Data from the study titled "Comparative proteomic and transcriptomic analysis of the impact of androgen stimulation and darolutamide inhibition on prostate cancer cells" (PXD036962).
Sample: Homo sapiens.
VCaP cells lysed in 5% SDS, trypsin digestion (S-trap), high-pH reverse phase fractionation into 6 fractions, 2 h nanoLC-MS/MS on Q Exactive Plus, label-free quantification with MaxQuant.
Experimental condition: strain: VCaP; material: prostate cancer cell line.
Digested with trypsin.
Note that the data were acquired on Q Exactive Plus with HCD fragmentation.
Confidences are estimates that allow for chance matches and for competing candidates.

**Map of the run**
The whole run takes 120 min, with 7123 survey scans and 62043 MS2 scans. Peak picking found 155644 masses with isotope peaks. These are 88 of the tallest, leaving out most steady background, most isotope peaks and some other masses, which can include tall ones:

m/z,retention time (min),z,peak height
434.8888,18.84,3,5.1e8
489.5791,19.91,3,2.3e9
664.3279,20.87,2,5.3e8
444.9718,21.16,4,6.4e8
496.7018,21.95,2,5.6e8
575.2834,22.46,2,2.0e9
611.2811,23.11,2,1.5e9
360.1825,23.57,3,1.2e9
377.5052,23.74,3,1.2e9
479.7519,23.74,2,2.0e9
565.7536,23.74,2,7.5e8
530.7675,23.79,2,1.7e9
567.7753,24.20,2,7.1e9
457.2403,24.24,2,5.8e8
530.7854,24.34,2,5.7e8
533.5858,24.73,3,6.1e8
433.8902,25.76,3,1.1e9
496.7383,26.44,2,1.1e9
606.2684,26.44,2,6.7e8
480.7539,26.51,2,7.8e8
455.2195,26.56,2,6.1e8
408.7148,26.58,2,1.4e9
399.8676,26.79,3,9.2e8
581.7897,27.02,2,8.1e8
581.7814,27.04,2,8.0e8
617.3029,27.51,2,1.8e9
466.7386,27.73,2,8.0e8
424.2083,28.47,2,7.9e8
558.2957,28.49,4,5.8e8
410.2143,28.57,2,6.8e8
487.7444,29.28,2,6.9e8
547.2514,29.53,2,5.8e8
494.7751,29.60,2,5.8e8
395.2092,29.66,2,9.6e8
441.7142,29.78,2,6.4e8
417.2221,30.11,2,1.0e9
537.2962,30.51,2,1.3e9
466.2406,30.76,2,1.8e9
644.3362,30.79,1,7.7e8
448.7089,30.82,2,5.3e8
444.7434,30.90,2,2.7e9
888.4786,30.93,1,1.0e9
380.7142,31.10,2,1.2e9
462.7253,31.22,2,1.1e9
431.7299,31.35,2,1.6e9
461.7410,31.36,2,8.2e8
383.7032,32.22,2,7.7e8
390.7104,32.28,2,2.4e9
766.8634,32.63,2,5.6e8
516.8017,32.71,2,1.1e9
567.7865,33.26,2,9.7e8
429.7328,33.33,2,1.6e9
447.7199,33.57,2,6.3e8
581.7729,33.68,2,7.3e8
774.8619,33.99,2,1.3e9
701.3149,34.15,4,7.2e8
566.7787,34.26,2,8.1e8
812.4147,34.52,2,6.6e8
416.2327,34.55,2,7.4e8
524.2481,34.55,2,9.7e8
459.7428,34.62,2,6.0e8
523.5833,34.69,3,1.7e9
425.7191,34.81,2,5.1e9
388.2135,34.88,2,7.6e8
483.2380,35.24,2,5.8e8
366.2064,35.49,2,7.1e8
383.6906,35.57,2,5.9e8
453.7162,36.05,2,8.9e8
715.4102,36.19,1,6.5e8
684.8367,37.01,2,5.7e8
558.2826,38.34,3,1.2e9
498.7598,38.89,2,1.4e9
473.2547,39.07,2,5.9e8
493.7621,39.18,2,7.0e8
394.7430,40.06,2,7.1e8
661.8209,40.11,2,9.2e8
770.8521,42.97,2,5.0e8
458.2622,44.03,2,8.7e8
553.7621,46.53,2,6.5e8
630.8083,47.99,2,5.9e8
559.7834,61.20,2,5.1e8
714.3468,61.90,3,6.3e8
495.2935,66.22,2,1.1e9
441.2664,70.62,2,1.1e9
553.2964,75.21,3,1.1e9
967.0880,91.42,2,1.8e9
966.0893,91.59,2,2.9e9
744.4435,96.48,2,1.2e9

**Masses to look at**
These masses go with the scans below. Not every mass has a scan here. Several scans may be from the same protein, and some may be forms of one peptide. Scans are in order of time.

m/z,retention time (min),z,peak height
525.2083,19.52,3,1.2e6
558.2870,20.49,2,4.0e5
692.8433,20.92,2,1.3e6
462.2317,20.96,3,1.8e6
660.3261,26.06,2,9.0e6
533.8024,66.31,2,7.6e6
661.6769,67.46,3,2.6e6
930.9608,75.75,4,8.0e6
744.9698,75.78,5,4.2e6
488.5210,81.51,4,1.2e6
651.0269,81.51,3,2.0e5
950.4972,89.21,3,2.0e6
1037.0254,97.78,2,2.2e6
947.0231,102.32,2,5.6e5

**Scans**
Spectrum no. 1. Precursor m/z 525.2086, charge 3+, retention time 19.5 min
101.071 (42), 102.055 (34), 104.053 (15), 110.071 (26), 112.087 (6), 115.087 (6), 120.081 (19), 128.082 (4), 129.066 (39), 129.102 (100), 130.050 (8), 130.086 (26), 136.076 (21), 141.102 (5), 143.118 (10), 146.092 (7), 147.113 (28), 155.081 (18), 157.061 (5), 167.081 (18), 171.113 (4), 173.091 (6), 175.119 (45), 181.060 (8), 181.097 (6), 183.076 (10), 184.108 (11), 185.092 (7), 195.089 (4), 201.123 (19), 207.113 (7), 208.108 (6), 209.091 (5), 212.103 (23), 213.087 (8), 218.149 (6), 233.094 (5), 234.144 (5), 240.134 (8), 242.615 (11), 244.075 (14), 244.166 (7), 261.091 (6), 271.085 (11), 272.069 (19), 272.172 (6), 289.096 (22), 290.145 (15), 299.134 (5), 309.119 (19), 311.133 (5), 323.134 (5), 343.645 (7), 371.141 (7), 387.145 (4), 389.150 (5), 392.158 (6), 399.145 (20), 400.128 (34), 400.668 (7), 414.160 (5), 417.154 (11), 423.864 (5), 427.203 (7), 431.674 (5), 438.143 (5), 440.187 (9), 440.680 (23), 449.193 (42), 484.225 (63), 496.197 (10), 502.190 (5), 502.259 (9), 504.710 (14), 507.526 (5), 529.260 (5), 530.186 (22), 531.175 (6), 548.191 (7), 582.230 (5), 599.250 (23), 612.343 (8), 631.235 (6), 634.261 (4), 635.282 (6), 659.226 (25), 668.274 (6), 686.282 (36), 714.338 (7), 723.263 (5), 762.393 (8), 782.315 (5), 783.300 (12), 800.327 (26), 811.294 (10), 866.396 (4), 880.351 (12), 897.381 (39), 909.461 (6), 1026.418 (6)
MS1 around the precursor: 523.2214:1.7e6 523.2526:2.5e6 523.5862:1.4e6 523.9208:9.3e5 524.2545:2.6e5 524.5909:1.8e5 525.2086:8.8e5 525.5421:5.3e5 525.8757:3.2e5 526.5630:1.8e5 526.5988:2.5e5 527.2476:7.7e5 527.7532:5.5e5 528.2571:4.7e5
Assignments: 175.119 y1; 290.145 y2; 427.203 y3; 484.225 y4; 242.615 y4++; 599.250 y5; 686.282 y6; 343.645 y6++; 800.327 y7; 400.668 y7++; 897.381 y8; 449.193 y8++; 1026.418 y9; 289.096 b2; 417.154 b3; 548.191 b4; 582.230 y5-NH3; 668.274 y6-H2O; 782.315 y7-H2O; 783.300 y7-NH3; 392.158 y7-NH3++; 880.351 y8-NH3; 440.187 y8-H2O++; 440.680 y8-NH3++; 504.710 y9-H2O++; 634.261 y11-H2O++; 271.085 b2-H2O; 272.069 b2-NH3; 399.145 b3-H2O; 400.128 b3-NH3; 530.186 b4-H2O; 659.226 b5-H2O; 101.071 a1; 184.108 int. PN-CO; 195.089 int. GH; 212.103 int. PN; 233.094 int. ME-CO; 261.091 int. ME; 299.134 int. PNS; 371.141 int. QME-H2O; 389.150 int. QME; 414.160 int. PNSD; 102.055 Imm-E; 104.053 Imm-M; 110.071 Imm-H; 112.087 Imm-R-NH3
Peptide: QC[+57.0215]QMEPNSDGHDR
How sure: high
Next best: none
Protein: tRNA methyltransferase 10 homolog A (TRMT10A, Q8TBZ6)

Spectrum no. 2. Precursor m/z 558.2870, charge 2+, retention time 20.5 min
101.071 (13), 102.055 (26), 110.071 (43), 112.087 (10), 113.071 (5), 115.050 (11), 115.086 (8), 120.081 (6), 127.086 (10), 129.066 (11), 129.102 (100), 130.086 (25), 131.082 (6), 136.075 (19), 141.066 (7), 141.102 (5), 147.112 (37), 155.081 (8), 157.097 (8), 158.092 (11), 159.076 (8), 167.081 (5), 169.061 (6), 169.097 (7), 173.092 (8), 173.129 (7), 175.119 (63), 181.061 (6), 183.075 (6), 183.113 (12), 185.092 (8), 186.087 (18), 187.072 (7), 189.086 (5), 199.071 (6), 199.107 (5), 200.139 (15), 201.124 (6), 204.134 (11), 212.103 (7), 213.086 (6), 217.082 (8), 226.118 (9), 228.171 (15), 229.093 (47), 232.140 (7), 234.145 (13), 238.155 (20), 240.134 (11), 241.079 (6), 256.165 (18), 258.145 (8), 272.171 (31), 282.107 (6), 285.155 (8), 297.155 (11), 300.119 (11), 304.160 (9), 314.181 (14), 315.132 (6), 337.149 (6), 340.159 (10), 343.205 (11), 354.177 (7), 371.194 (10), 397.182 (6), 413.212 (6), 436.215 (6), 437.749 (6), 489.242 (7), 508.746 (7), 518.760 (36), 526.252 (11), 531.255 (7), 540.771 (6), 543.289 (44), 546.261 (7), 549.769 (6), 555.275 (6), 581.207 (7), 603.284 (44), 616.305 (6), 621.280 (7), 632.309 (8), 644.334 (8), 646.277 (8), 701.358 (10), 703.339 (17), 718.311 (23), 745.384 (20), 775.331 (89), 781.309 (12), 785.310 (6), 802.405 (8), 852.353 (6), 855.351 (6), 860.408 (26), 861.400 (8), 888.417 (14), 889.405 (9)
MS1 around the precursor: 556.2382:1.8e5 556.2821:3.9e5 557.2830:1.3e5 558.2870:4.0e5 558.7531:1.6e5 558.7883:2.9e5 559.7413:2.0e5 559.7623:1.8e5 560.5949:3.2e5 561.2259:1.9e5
Assignments: 147.112 y1; 204.134 y2; 543.289 y5; 644.334 y6; 745.384 y7; 860.408 y8; 157.097 b1; 256.165 b2; 371.194 b3; 130.086 y1-NH3; 314.181 y3-H2O; 238.155 b2-H2O; 555.275 b5-H2O; 129.102 a1; 228.171 a2; 549.769 precursor-NH3++; 340.159 int. PNQ; 397.182 int. PNQG; 101.071 Imm-Q
Peptide: [+27.9949]-KVDTTPNQGK
How sure: medium
Next best: K[+27.9949]VDTTPNQGK (very low)
The fragments leave the site open.
Protein: Ribosome-binding protein 1 (RRBP1, Q9P2E9)

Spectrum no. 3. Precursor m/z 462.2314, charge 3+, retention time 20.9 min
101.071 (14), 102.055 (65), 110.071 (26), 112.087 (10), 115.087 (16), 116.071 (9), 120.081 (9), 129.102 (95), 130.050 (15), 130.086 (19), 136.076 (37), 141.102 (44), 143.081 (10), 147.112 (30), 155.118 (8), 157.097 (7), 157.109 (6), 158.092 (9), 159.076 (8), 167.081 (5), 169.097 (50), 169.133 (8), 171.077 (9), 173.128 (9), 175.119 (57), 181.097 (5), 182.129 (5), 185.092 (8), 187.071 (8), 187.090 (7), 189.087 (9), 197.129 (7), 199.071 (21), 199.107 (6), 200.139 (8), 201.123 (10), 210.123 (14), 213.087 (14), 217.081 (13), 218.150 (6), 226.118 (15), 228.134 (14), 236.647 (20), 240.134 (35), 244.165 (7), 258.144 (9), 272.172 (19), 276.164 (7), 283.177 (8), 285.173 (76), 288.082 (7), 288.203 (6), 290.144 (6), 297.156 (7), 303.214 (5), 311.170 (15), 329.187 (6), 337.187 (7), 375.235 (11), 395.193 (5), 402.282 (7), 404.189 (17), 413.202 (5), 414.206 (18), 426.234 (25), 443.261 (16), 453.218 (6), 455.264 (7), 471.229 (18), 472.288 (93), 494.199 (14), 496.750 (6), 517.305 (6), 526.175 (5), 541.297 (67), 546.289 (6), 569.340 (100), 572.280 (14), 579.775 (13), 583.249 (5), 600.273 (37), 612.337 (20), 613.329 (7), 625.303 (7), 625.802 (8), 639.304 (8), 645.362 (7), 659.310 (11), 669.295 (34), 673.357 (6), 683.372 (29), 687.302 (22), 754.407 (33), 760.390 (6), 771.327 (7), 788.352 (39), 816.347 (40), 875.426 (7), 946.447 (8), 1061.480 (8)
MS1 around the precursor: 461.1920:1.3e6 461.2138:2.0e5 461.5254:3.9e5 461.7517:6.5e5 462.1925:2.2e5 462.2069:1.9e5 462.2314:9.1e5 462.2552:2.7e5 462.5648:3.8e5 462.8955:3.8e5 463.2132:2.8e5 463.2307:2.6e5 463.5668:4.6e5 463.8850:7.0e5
Assignments: 175.119 y1; 276.164 y2; 375.235 y3; 472.288 y4; 236.647 y4++; 569.340 y5; 285.173 y5++; 414.206 b3; 471.229 b4; 600.273 b5; 687.302 b6; 816.347 b7; 157.109 y1-H2O; 158.092 y1-NH3; 455.264 y4-NH3; 228.134 y4-NH3++; 453.218 b4-H2O; 583.249 b5-NH3; 669.295 b6-H2O; 572.280 a5; 659.310 a6; 788.352 a7; 101.071 Imm-Q; 102.055 Imm-E; 112.087 Imm-R-NH3
Peptide: RQEGESEPPVTR
How sure: high
Next best: none
Protein: tRNA (uracil-5-)-methyltransferase homolog A (TRMT2A, Q8IZ69)

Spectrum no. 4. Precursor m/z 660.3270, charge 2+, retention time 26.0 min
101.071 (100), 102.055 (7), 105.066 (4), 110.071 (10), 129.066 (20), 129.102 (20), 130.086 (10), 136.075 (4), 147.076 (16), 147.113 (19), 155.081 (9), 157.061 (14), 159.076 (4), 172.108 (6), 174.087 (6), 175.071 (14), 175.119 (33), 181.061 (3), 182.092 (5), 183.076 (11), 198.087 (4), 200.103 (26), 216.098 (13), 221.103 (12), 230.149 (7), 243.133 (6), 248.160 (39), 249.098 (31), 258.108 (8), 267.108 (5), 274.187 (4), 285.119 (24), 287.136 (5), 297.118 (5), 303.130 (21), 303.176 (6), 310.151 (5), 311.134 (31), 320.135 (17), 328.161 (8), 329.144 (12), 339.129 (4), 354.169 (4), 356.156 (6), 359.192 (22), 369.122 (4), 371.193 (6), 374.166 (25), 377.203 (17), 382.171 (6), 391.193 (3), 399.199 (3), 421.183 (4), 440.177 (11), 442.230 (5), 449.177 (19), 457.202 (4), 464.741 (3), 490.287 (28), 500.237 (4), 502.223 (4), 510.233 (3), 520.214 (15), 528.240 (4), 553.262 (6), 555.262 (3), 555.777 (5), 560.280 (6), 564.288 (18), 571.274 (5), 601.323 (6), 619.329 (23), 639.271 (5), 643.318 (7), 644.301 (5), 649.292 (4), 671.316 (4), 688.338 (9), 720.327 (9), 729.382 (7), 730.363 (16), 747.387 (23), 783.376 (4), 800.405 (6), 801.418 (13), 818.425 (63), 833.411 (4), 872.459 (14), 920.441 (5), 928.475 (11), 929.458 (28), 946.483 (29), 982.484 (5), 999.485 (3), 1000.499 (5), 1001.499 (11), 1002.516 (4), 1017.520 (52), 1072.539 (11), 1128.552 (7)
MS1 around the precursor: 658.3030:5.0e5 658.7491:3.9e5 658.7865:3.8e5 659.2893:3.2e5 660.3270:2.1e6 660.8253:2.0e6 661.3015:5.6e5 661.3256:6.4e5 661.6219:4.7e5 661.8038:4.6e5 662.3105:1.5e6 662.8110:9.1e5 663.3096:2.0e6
Assignments: 147.113 y1; 248.160 y2; 377.203 y3; 490.287 y4; 619.329 y5; 747.387 y6; 818.425 y7; 946.483 y8; 1017.520 y9; 175.071 b2; 303.130 b3; 374.166 b4; 502.223 b5; 129.102 y1-H2O; 130.086 y1-NH3; 230.149 y2-H2O; 359.192 y3-H2O; 601.323 y5-H2O; 729.382 y6-H2O; 730.363 y6-NH3; 928.475 y8-H2O; 929.458 y8-NH3; 464.741 y8-H2O++; 1000.499 y9-NH3; 1128.552 y10-NH3; 564.288 y10-H2O++; 157.061 b2-H2O; 285.119 b3-H2O; 356.156 b4-H2O; 147.076 a2; 172.108 int. QA-CO; 198.087 int. SQ-H2O; 200.103 int. QA; 216.098 int. SQ; 243.133 int. EL; 258.108 int. QE; 287.136 int. SQA; 311.134 int. AQE-H2O; 328.161 int. QAQ; 329.144 int. AQE; 371.193 int. QEL; 399.199 int. QAQA; 442.230 int. AQEL; 457.202 int. QAQE; 500.237 int. QELE; 101.071 Imm-Q; 102.055 Imm-E
Peptide: SSQAQAQELETK
How sure: high
Next best: none
Protein: Equilibrative nucleoside transporter 2 (SLC29A2, Q14542)

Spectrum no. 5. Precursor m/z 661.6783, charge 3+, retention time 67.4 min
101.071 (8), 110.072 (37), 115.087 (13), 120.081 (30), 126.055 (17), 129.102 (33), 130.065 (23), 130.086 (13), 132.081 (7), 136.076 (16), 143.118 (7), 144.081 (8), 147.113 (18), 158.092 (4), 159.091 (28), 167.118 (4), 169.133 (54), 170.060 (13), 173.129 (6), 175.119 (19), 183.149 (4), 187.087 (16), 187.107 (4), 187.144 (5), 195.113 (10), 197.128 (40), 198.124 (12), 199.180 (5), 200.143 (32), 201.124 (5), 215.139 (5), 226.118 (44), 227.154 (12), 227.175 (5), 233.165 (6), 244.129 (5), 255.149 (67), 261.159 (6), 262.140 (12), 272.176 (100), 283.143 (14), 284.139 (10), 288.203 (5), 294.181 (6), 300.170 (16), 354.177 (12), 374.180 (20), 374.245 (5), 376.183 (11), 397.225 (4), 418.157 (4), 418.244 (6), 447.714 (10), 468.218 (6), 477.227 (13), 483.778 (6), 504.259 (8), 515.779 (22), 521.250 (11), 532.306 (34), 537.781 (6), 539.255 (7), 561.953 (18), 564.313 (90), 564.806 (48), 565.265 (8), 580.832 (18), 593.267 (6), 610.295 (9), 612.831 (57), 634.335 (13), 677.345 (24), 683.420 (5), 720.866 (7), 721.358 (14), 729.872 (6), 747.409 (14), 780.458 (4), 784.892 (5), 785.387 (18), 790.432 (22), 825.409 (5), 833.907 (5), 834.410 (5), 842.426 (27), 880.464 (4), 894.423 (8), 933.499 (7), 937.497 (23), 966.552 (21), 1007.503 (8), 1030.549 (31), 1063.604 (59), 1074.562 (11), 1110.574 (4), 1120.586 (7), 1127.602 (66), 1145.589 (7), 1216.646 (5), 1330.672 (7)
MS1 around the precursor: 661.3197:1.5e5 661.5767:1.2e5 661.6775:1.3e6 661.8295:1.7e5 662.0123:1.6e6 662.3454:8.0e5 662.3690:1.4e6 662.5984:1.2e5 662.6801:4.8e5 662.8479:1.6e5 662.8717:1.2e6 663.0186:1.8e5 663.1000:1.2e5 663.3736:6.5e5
Assignments: 147.113 y1; 262.140 y2; 376.183 y3; 477.227 y4; 677.345 y6; 790.432 y7; 937.497 y8; 1074.562 y9; 537.781 y9++; 1145.589 y10; 1216.646 y11; 1330.672 y12; 729.872 y13++; 842.426 y15++; 561.953 y15+++; 300.170 b2; 397.225 b3; 129.102 y1-H2O; 130.086 y1-NH3; 244.129 y2-H2O; 720.866 y13-H2O++; 721.358 y13-NH3++; 784.892 y14-H2O++; 785.387 y14-NH3++; 833.907 y15-NH3++; 272.176 a2; 354.177 int. PQQ; 374.245 int. FLL; 418.157 int. STND; 468.218 int. PQQN; 539.255 int. PQQNA; 610.295 int. PQQNAA; 101.071 Imm-Q; 110.072 Imm-H; 120.081 Imm-F; 159.091 Imm-W; 834.410 y15-NH3++ isotope
Peptide: WLPQQNAAHFLLSTNDK
How sure: high
Next best: none
Protein: Serine/threonine-protein phosphatase 2A 55 kDa regulatory subunit B delta isoform (PPP2R2D, Q66LE6)
Probable co-eluting peptide: VPPPWLIAM[+15.9949]QR [z=2] - 175.119 y1; 197.128 b2; 294.181 b3; 521.250 y4; 634.335 y5; 933.499 y7; 1030.549 y8; 1127.602 y9

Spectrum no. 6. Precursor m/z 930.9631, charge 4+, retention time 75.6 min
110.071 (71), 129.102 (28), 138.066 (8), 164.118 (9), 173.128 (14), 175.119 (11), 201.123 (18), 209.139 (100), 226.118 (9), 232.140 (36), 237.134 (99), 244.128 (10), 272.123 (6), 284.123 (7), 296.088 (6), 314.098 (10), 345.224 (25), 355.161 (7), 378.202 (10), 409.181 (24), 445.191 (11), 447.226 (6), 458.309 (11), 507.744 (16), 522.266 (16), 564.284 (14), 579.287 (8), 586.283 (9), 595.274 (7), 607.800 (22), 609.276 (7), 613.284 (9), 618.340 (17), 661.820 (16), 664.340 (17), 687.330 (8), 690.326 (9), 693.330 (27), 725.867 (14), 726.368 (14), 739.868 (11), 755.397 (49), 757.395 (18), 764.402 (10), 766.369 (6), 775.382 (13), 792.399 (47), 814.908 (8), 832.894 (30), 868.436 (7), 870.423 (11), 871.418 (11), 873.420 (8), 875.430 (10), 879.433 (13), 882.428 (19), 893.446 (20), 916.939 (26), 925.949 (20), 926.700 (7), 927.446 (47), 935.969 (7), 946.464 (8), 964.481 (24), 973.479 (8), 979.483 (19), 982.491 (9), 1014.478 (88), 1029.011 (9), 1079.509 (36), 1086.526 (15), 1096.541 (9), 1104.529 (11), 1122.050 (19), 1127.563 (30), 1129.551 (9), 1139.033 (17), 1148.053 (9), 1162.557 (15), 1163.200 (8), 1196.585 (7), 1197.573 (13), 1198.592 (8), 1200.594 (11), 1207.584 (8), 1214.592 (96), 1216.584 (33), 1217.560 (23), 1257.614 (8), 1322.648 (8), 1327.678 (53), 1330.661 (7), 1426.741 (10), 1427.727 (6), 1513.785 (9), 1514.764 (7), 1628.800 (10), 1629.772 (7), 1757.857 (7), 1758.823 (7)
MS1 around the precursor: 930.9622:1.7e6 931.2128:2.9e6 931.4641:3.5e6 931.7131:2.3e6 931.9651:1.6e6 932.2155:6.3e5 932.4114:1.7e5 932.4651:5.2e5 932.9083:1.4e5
Assignments: 175.119 y1; 232.140 y2; 345.224 y3; 458.309 y4; 618.340 y5; 755.397 y6; 378.202 y6++; 870.423 y7; 927.446 y8; 1014.478 y9; 507.744 y9++; 1127.563 y10; 564.284 y10++; 1214.592 y11; 607.800 y11++; 1327.678 y12; 664.340 y12++; 1426.741 y13; 1513.785 y14; 757.395 y14++; 1628.800 y15; 814.908 y15++; 1757.857 y16; 879.433 y16++; 935.969 y17++; 979.483 y18++; 1029.011 y19++; 1086.526 y20++; 1122.050 y21++; 1257.614 y24++; 237.134 b2; 409.181 b4; 522.266 b5; 579.287 b6; 693.330 b7; 792.399 b8; 893.446 b9; 447.226 b9++; 964.481 b10; 1079.509 b11; 661.820 b13++; 690.326 b14++; 739.868 b15++; 775.382 b16++; 832.894 b17++; 882.428 b18++; 925.949 b19++; 982.491 b20++; 1104.529 b22++; 1197.573 b24++; 1196.585 y11-H2O; 875.430 b9-H2O; 946.464 b10-H2O; 766.369 b16-H2O++; 873.420 b18-H2O++; 916.939 b19-H2O++; 973.479 b20-H2O++; 1139.033 b23-H2O++; 209.139 a2; 764.402 a8; 926.700 precursor-NH3++++; 173.128 int. VT-CO; 201.123 int. VT; 244.128 int. DK; 272.123 int. VGD; 445.191 int. SIED; 110.071 Imm-H
Peptide: HVGDLGNVTADKDGVADVSIEDSVISLSGDHC[+57.0215]IIGR
How sure: high
Next best: none
Protein: Superoxide dismutase [Cu-Zn] (SOD1, P00441)

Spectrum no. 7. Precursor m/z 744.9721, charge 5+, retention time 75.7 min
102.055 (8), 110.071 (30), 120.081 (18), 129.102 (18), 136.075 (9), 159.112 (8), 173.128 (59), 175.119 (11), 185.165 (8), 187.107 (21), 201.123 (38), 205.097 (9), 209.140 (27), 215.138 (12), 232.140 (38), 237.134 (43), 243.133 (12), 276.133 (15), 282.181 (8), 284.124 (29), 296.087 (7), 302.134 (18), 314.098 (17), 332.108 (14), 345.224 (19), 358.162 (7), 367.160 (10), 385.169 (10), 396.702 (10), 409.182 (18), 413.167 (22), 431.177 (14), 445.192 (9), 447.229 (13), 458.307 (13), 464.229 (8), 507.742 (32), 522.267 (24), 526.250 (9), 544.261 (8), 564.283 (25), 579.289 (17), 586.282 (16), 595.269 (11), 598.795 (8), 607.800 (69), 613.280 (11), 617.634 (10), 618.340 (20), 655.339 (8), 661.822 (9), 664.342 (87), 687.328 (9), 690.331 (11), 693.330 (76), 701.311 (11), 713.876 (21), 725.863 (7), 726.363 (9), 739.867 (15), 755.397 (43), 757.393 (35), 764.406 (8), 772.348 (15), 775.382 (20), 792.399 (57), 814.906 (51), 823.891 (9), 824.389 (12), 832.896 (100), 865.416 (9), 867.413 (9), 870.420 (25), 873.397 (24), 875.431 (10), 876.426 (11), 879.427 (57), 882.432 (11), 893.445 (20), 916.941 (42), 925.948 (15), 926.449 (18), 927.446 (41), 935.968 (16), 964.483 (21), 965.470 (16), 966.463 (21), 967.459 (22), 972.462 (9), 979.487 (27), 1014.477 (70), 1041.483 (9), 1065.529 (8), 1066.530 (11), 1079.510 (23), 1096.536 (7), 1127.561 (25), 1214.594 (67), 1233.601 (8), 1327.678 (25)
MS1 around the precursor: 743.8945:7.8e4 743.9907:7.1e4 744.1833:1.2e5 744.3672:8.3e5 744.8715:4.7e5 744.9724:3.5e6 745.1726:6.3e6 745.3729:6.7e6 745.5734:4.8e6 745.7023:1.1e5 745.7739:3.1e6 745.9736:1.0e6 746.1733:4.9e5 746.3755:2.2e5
The same neutral mass as scan 6, in a different charge state and at about the same time. Recurring here: scan 6's y11++, y12, y12++, y14++, y15++, y16++, y17++ and y18++.
Assignments: 175.119 y1; 232.140 y2; 345.224 y3; 458.307 y4; 618.340 y5; 755.397 y6; 870.420 y7; 927.446 y8; 464.229 y8++; 1014.477 y9; 507.742 y9++; 1127.561 y10; 564.283 y10++; 1214.594 y11; 607.800 y11++; 1327.678 y12; 664.342 y12++; 713.876 y13++; 757.393 y14++; 814.906 y15++; 879.427 y16++; 935.968 y17++; 979.487 y18++; 237.134 b2; 409.182 b4; 205.097 b4++; 522.267 b5; 579.289 b6; 693.330 b7; 792.399 b8; 396.702 b8++; 893.445 b9; 447.229 b9++; 964.483 b10; 1079.510 b11; 661.822 b13++; 690.331 b14++; 739.867 b15++; 775.382 b16++; 832.896 b17++; 882.432 b18++; 925.948 b19++; 617.634 b19+++; 865.416 b26+++; 598.795 y11-H2O++; 875.431 b9-H2O; 876.426 b9-NH3; 823.891 b17-H2O++; 824.389 b17-NH3++; 916.941 b19-H2O++; 209.140 a2; 764.406 a8; 159.112 int. VS-CO; 173.128 int. VT-CO; 187.107 int. VS; 201.123 int. VT; 215.138 int. IE-CO; 243.133 int. IE; 284.124 int. DVS-H2O; 302.134 int. DVS; 314.098 int. EDS-H2O; 332.108 int. EDS; 358.162 int. IED; 431.177 int. EDSV; 445.192 int. SIED; 102.055 Imm-E; 110.071 Imm-H; 926.449 b19++ isotope
Peptide: HVGDLGNVTADKDGVADVSIEDSVISLSGDHC[+57.0215]IIGR
How sure: high
Next best: none
Protein: Superoxide dismutase [Cu-Zn] (SOD1, P00441)

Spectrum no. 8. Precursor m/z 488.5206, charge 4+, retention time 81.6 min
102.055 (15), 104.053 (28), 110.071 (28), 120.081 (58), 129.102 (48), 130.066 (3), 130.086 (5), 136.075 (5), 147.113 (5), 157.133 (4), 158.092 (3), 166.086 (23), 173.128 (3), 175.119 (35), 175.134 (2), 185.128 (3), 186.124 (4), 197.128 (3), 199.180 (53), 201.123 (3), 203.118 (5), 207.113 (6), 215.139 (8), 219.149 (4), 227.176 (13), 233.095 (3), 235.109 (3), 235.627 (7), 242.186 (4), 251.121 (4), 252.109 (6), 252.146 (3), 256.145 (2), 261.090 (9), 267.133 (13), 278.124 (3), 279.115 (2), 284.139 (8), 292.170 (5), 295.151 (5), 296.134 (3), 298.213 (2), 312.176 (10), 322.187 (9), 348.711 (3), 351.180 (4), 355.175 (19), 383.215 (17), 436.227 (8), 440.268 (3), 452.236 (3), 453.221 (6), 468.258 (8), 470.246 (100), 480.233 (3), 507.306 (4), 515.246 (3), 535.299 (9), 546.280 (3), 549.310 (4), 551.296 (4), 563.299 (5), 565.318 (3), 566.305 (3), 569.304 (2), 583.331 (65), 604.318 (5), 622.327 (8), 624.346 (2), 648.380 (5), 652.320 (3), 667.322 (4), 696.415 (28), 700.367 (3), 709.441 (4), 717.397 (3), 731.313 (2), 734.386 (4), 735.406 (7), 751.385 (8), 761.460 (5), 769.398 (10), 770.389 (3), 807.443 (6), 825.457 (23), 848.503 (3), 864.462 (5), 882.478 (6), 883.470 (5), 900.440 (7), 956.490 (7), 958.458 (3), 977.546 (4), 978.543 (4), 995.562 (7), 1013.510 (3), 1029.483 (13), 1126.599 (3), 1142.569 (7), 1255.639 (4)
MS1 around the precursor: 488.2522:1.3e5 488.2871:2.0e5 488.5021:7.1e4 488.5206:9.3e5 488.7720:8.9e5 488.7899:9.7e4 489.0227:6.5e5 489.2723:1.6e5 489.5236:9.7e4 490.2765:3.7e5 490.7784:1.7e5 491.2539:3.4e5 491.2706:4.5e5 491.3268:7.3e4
Assignments: 175.119 y1; 312.176 y2; 383.215 y3; 470.246 y4; 235.627 y4++; 583.331 y5; 292.170 y5++; 696.415 y6; 348.711 y6++; 825.457 y7; 956.490 y8; 227.176 b2; 298.213 b3; 761.460 b7; 848.503 b8; 995.562 b9; 1126.599 b10; 1255.639 b11; 158.092 y1-NH3; 295.151 y2-NH3; 452.236 y4-H2O; 453.221 y4-NH3; 565.318 y5-H2O; 566.305 y5-NH3; 807.443 y7-H2O; 977.546 b9-H2O; 978.543 b9-NH3; 199.180 a2; 157.133 int. LA-CO; 173.128 int. LS-CO; 185.128 int. LA; 201.123 int. LS; 207.113 int. SF-CO; 233.095 int. ME-CO; 235.109 int. SF; 251.121 int. FM-CO; 252.109 int. HN; 261.090 int. ME; 278.124 int. SAH-H2O; 279.115 int. FM; 296.134 int. SAH; 322.187 int. ALH; 351.180 int. HNV; 436.227 int. ALHN; 102.055 Imm-E; 104.053 Imm-M; 110.071 Imm-H; 120.081 Imm-F
Peptide: LLALHNVSFMELLSAHR
How sure: high
Next best: none
Protein: Protein PML (PML, P29590)

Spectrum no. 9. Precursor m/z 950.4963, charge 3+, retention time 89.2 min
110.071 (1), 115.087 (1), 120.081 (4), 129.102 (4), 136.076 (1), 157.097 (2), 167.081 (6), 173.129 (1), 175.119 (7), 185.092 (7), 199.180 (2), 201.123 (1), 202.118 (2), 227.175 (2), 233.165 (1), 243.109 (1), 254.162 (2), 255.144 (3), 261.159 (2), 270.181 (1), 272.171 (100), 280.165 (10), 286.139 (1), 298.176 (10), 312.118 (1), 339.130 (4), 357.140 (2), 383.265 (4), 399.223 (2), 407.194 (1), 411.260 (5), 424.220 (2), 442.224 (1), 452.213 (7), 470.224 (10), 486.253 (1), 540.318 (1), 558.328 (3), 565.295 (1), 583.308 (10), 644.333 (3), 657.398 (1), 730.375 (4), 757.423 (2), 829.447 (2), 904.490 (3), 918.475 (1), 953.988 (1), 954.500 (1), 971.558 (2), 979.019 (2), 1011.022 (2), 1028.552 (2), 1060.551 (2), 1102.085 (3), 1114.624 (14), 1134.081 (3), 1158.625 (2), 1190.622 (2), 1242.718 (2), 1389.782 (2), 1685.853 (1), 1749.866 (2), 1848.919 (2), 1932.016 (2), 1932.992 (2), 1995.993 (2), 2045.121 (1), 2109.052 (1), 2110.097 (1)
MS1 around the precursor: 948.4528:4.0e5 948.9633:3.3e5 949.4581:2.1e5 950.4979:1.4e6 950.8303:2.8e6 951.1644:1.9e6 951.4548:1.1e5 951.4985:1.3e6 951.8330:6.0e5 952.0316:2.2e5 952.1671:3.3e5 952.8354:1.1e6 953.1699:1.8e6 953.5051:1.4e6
Assignments: 175.119 y1; 272.171 y2; 644.333 y6; 757.423 y7; 904.490 y8; 1114.624 y10; 1242.718 y11; 1389.782 y12; 918.475 y16++; 953.988 y17++; 1011.022 y18++; 1060.551 y19++; 1134.081 y20++; 1190.622 y21++; 357.140 b4; 470.224 b5; 583.308 b6; 730.375 b7; 829.447 b8; 254.162 y2-H2O; 255.144 y2-NH3; 979.019 y18-CH4SO++; 1028.552 y19-CH4SO++; 1102.085 y20-CH4SO++; 1158.625 y21-CH4SO++; 339.130 b4-H2O; 452.213 b5-H2O; 565.295 b6-H2O; 157.097 int. PS-CO; 167.081 int. PS-H2O; 173.129 int. SL-CO; 185.092 int. PS; 199.180 int. LL-CO; 201.123 int. SL; 227.175 int. LL; 233.165 int. LF-CO; 243.109 int. NQ; 261.159 int. LF; 280.165 int. PSL-H2O; 298.176 int. PSL; 411.260 int. PSLL; 558.328 int. PSLLF; 657.398 int. PSLLFV; 120.081 Imm-F
Peptide: GDPSLLFVNAGM[+15.9949]NQFKPIFLGTVDPR
How sure: high
Next best: none
Protein: Alanine--tRNA ligase, mitochondrial (AARS2, Q5JTZ9)

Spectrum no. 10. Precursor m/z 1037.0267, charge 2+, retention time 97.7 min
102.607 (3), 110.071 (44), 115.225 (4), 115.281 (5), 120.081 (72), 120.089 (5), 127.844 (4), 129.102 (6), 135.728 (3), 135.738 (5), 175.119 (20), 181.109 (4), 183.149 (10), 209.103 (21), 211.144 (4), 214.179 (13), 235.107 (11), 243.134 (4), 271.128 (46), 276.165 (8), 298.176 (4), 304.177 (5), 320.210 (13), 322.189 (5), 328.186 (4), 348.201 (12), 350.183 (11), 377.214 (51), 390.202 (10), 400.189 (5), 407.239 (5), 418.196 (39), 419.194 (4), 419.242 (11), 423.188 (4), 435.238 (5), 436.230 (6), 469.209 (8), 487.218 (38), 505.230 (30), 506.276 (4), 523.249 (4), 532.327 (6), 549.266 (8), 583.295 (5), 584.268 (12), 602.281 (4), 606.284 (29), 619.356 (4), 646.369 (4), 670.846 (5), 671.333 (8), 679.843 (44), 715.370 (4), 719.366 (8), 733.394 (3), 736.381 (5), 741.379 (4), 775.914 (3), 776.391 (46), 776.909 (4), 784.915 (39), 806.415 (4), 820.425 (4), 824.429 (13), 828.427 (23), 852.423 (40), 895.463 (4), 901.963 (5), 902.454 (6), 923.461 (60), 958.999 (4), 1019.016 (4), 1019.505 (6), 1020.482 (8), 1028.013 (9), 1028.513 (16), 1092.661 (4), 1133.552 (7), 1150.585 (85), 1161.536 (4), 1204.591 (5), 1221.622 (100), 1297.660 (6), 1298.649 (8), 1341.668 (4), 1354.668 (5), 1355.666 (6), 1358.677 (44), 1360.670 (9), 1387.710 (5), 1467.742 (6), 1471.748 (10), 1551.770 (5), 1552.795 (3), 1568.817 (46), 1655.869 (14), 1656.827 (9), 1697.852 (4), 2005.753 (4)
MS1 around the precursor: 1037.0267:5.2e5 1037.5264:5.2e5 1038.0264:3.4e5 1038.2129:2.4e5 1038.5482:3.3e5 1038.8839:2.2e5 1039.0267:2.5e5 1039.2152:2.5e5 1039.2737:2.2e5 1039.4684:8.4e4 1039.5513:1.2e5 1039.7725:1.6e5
Assignments: 175.119 y1; 276.165 y2; 377.214 y3; 549.266 y5; 606.284 y6; 719.366 y7; 776.391 y8; 1221.622 y12; 1358.677 y13; 679.843 y13++; 1471.748 y14; 736.381 y14++; 1568.817 y15; 784.915 y15++; 828.427 y16++; 901.963 y17++; 271.128 b2; 418.196 b3; 505.230 b4; 602.281 b5; 715.370 b6; 852.423 b7; 923.461 b8; 1150.585 b10; 1297.660 b11; 1354.668 b12; 1020.482 y10-NH3; 1204.591 y12-NH3; 1341.668 y13-NH3; 670.846 y13-H2O++; 671.333 y13-NH3++; 775.914 y15-H2O++; 400.189 b3-H2O; 487.218 b4-H2O; 584.268 b5-H2O; 1133.552 b10-NH3; 243.134 a2; 390.202 a3; 824.429 a7; 895.463 a8; 1028.013 precursor-H2O++; 1028.513 precursor-NH3++; 181.109 int. HA-CO; 183.149 int. PL-CO; 209.103 int. HA; 211.144 int. PL; 235.107 int. FS; 298.176 int. SPL; 322.189 int. LHA; 348.201 int. PLH; 419.242 int. PLHA; 435.238 int. SPLH; 436.230 int. HALN; 532.327 int. PLHAL; 646.369 int. PLHALN; 110.071 Imm-H; 120.081 Imm-F; 1355.666 b12 isotope
Peptide: [+27.9949]-ELFSPLHALNFGIGGDTTR
How sure: fairly high
Next best: none
Protein: Platelet-activating factor acetylhydrolase IB subunit alpha2 (PAFAH1B2, P68402)

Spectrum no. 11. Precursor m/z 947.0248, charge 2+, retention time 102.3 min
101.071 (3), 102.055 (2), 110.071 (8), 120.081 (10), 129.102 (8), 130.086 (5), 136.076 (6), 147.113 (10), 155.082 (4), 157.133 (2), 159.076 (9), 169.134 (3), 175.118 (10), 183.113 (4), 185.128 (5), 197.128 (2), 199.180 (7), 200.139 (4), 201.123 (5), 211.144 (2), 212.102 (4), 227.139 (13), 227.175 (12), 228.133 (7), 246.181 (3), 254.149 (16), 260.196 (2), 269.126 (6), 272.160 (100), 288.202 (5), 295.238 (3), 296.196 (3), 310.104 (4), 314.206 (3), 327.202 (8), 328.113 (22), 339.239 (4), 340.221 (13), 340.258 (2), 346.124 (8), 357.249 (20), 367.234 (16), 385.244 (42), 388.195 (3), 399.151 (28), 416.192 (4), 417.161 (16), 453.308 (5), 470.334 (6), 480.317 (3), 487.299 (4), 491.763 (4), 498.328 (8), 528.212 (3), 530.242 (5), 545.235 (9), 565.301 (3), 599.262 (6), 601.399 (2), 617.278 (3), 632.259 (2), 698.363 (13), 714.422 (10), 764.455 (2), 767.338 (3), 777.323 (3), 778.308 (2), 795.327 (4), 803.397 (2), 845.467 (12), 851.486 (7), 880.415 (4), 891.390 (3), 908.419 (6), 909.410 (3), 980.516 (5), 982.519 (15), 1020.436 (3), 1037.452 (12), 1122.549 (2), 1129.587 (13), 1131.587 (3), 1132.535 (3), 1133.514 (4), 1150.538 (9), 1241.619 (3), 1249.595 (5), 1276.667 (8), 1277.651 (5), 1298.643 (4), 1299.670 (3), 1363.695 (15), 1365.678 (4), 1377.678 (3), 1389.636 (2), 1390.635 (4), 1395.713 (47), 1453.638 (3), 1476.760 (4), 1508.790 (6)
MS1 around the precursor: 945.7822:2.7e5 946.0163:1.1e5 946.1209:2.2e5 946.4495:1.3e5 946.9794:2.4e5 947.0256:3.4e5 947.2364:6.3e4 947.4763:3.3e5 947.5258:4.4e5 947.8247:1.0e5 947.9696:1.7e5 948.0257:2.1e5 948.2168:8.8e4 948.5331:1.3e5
Assignments: 147.113 y1; 246.181 y2; 764.455 y6; 851.486 y7; 1395.713 y12; 698.363 y12++; 1508.790 y13; 159.076 b2; 272.160 b3; 385.244 b4; 498.328 b5; 1129.587 b11; 129.102 y1-H2O; 130.086 y1-NH3; 254.149 b3-H2O; 367.234 b4-H2O; 480.317 b5-H2O; 357.249 a4; 470.334 a5; 155.082 int. PG; 157.133 int. AL-CO; 185.128 int. AL; 199.180 int. LL-CO; 211.144 int. LP; 227.175 int. LL; 269.126 int. PGN; 340.258 int. LLL; 416.192 int. PGNF; 545.235 int. PGNFE; 102.055 Imm-E; 120.081 Imm-F; 136.076 Imm-Y
Peptide: SALLLPGNFESYLELVK
How sure: high
Next best: none
Protein: Succinate dehydrogenase cytochrome b560 subunit, mitochondrial (SDHC, Q99643)

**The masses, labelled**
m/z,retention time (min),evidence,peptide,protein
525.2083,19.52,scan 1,QC[+57.0215]QMEPNSDGHDR,TRMT10A
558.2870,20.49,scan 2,[+27.9949]-KVDTTPNQGK (site uncertain),RRBP1
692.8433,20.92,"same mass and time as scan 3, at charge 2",RQEGESEPPVTR,TRMT2A
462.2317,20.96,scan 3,RQEGESEPPVTR,TRMT2A
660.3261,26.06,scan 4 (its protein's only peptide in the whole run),SSQAQAQELETK,SLC29A2 (rests on one peptide)
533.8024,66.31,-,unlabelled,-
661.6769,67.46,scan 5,WLPQQNAAHFLLSTNDK,PPP2R2D
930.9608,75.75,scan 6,HVGDLGNVTADKDGVADVSIEDSVISLSGDHC[+57.0215]IIGR,SOD1
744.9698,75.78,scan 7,HVGDLGNVTADKDGVADVSIEDSVISLSGDHC[+57.0215]IIGR,SOD1
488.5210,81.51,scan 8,LLALHNVSFMELLSAHR,PML
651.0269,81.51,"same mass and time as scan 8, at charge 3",LLALHNVSFMELLSAHR,PML
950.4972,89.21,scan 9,GDPSLLFVNAGM[+15.9949]NQFKPIFLGTVDPR,AARS2
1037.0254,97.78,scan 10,[+27.9949]-ELFSPLHALNFGIGGDTTR,PAFAH1B2
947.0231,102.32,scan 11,SALLLPGNFESYLELVK,SDHC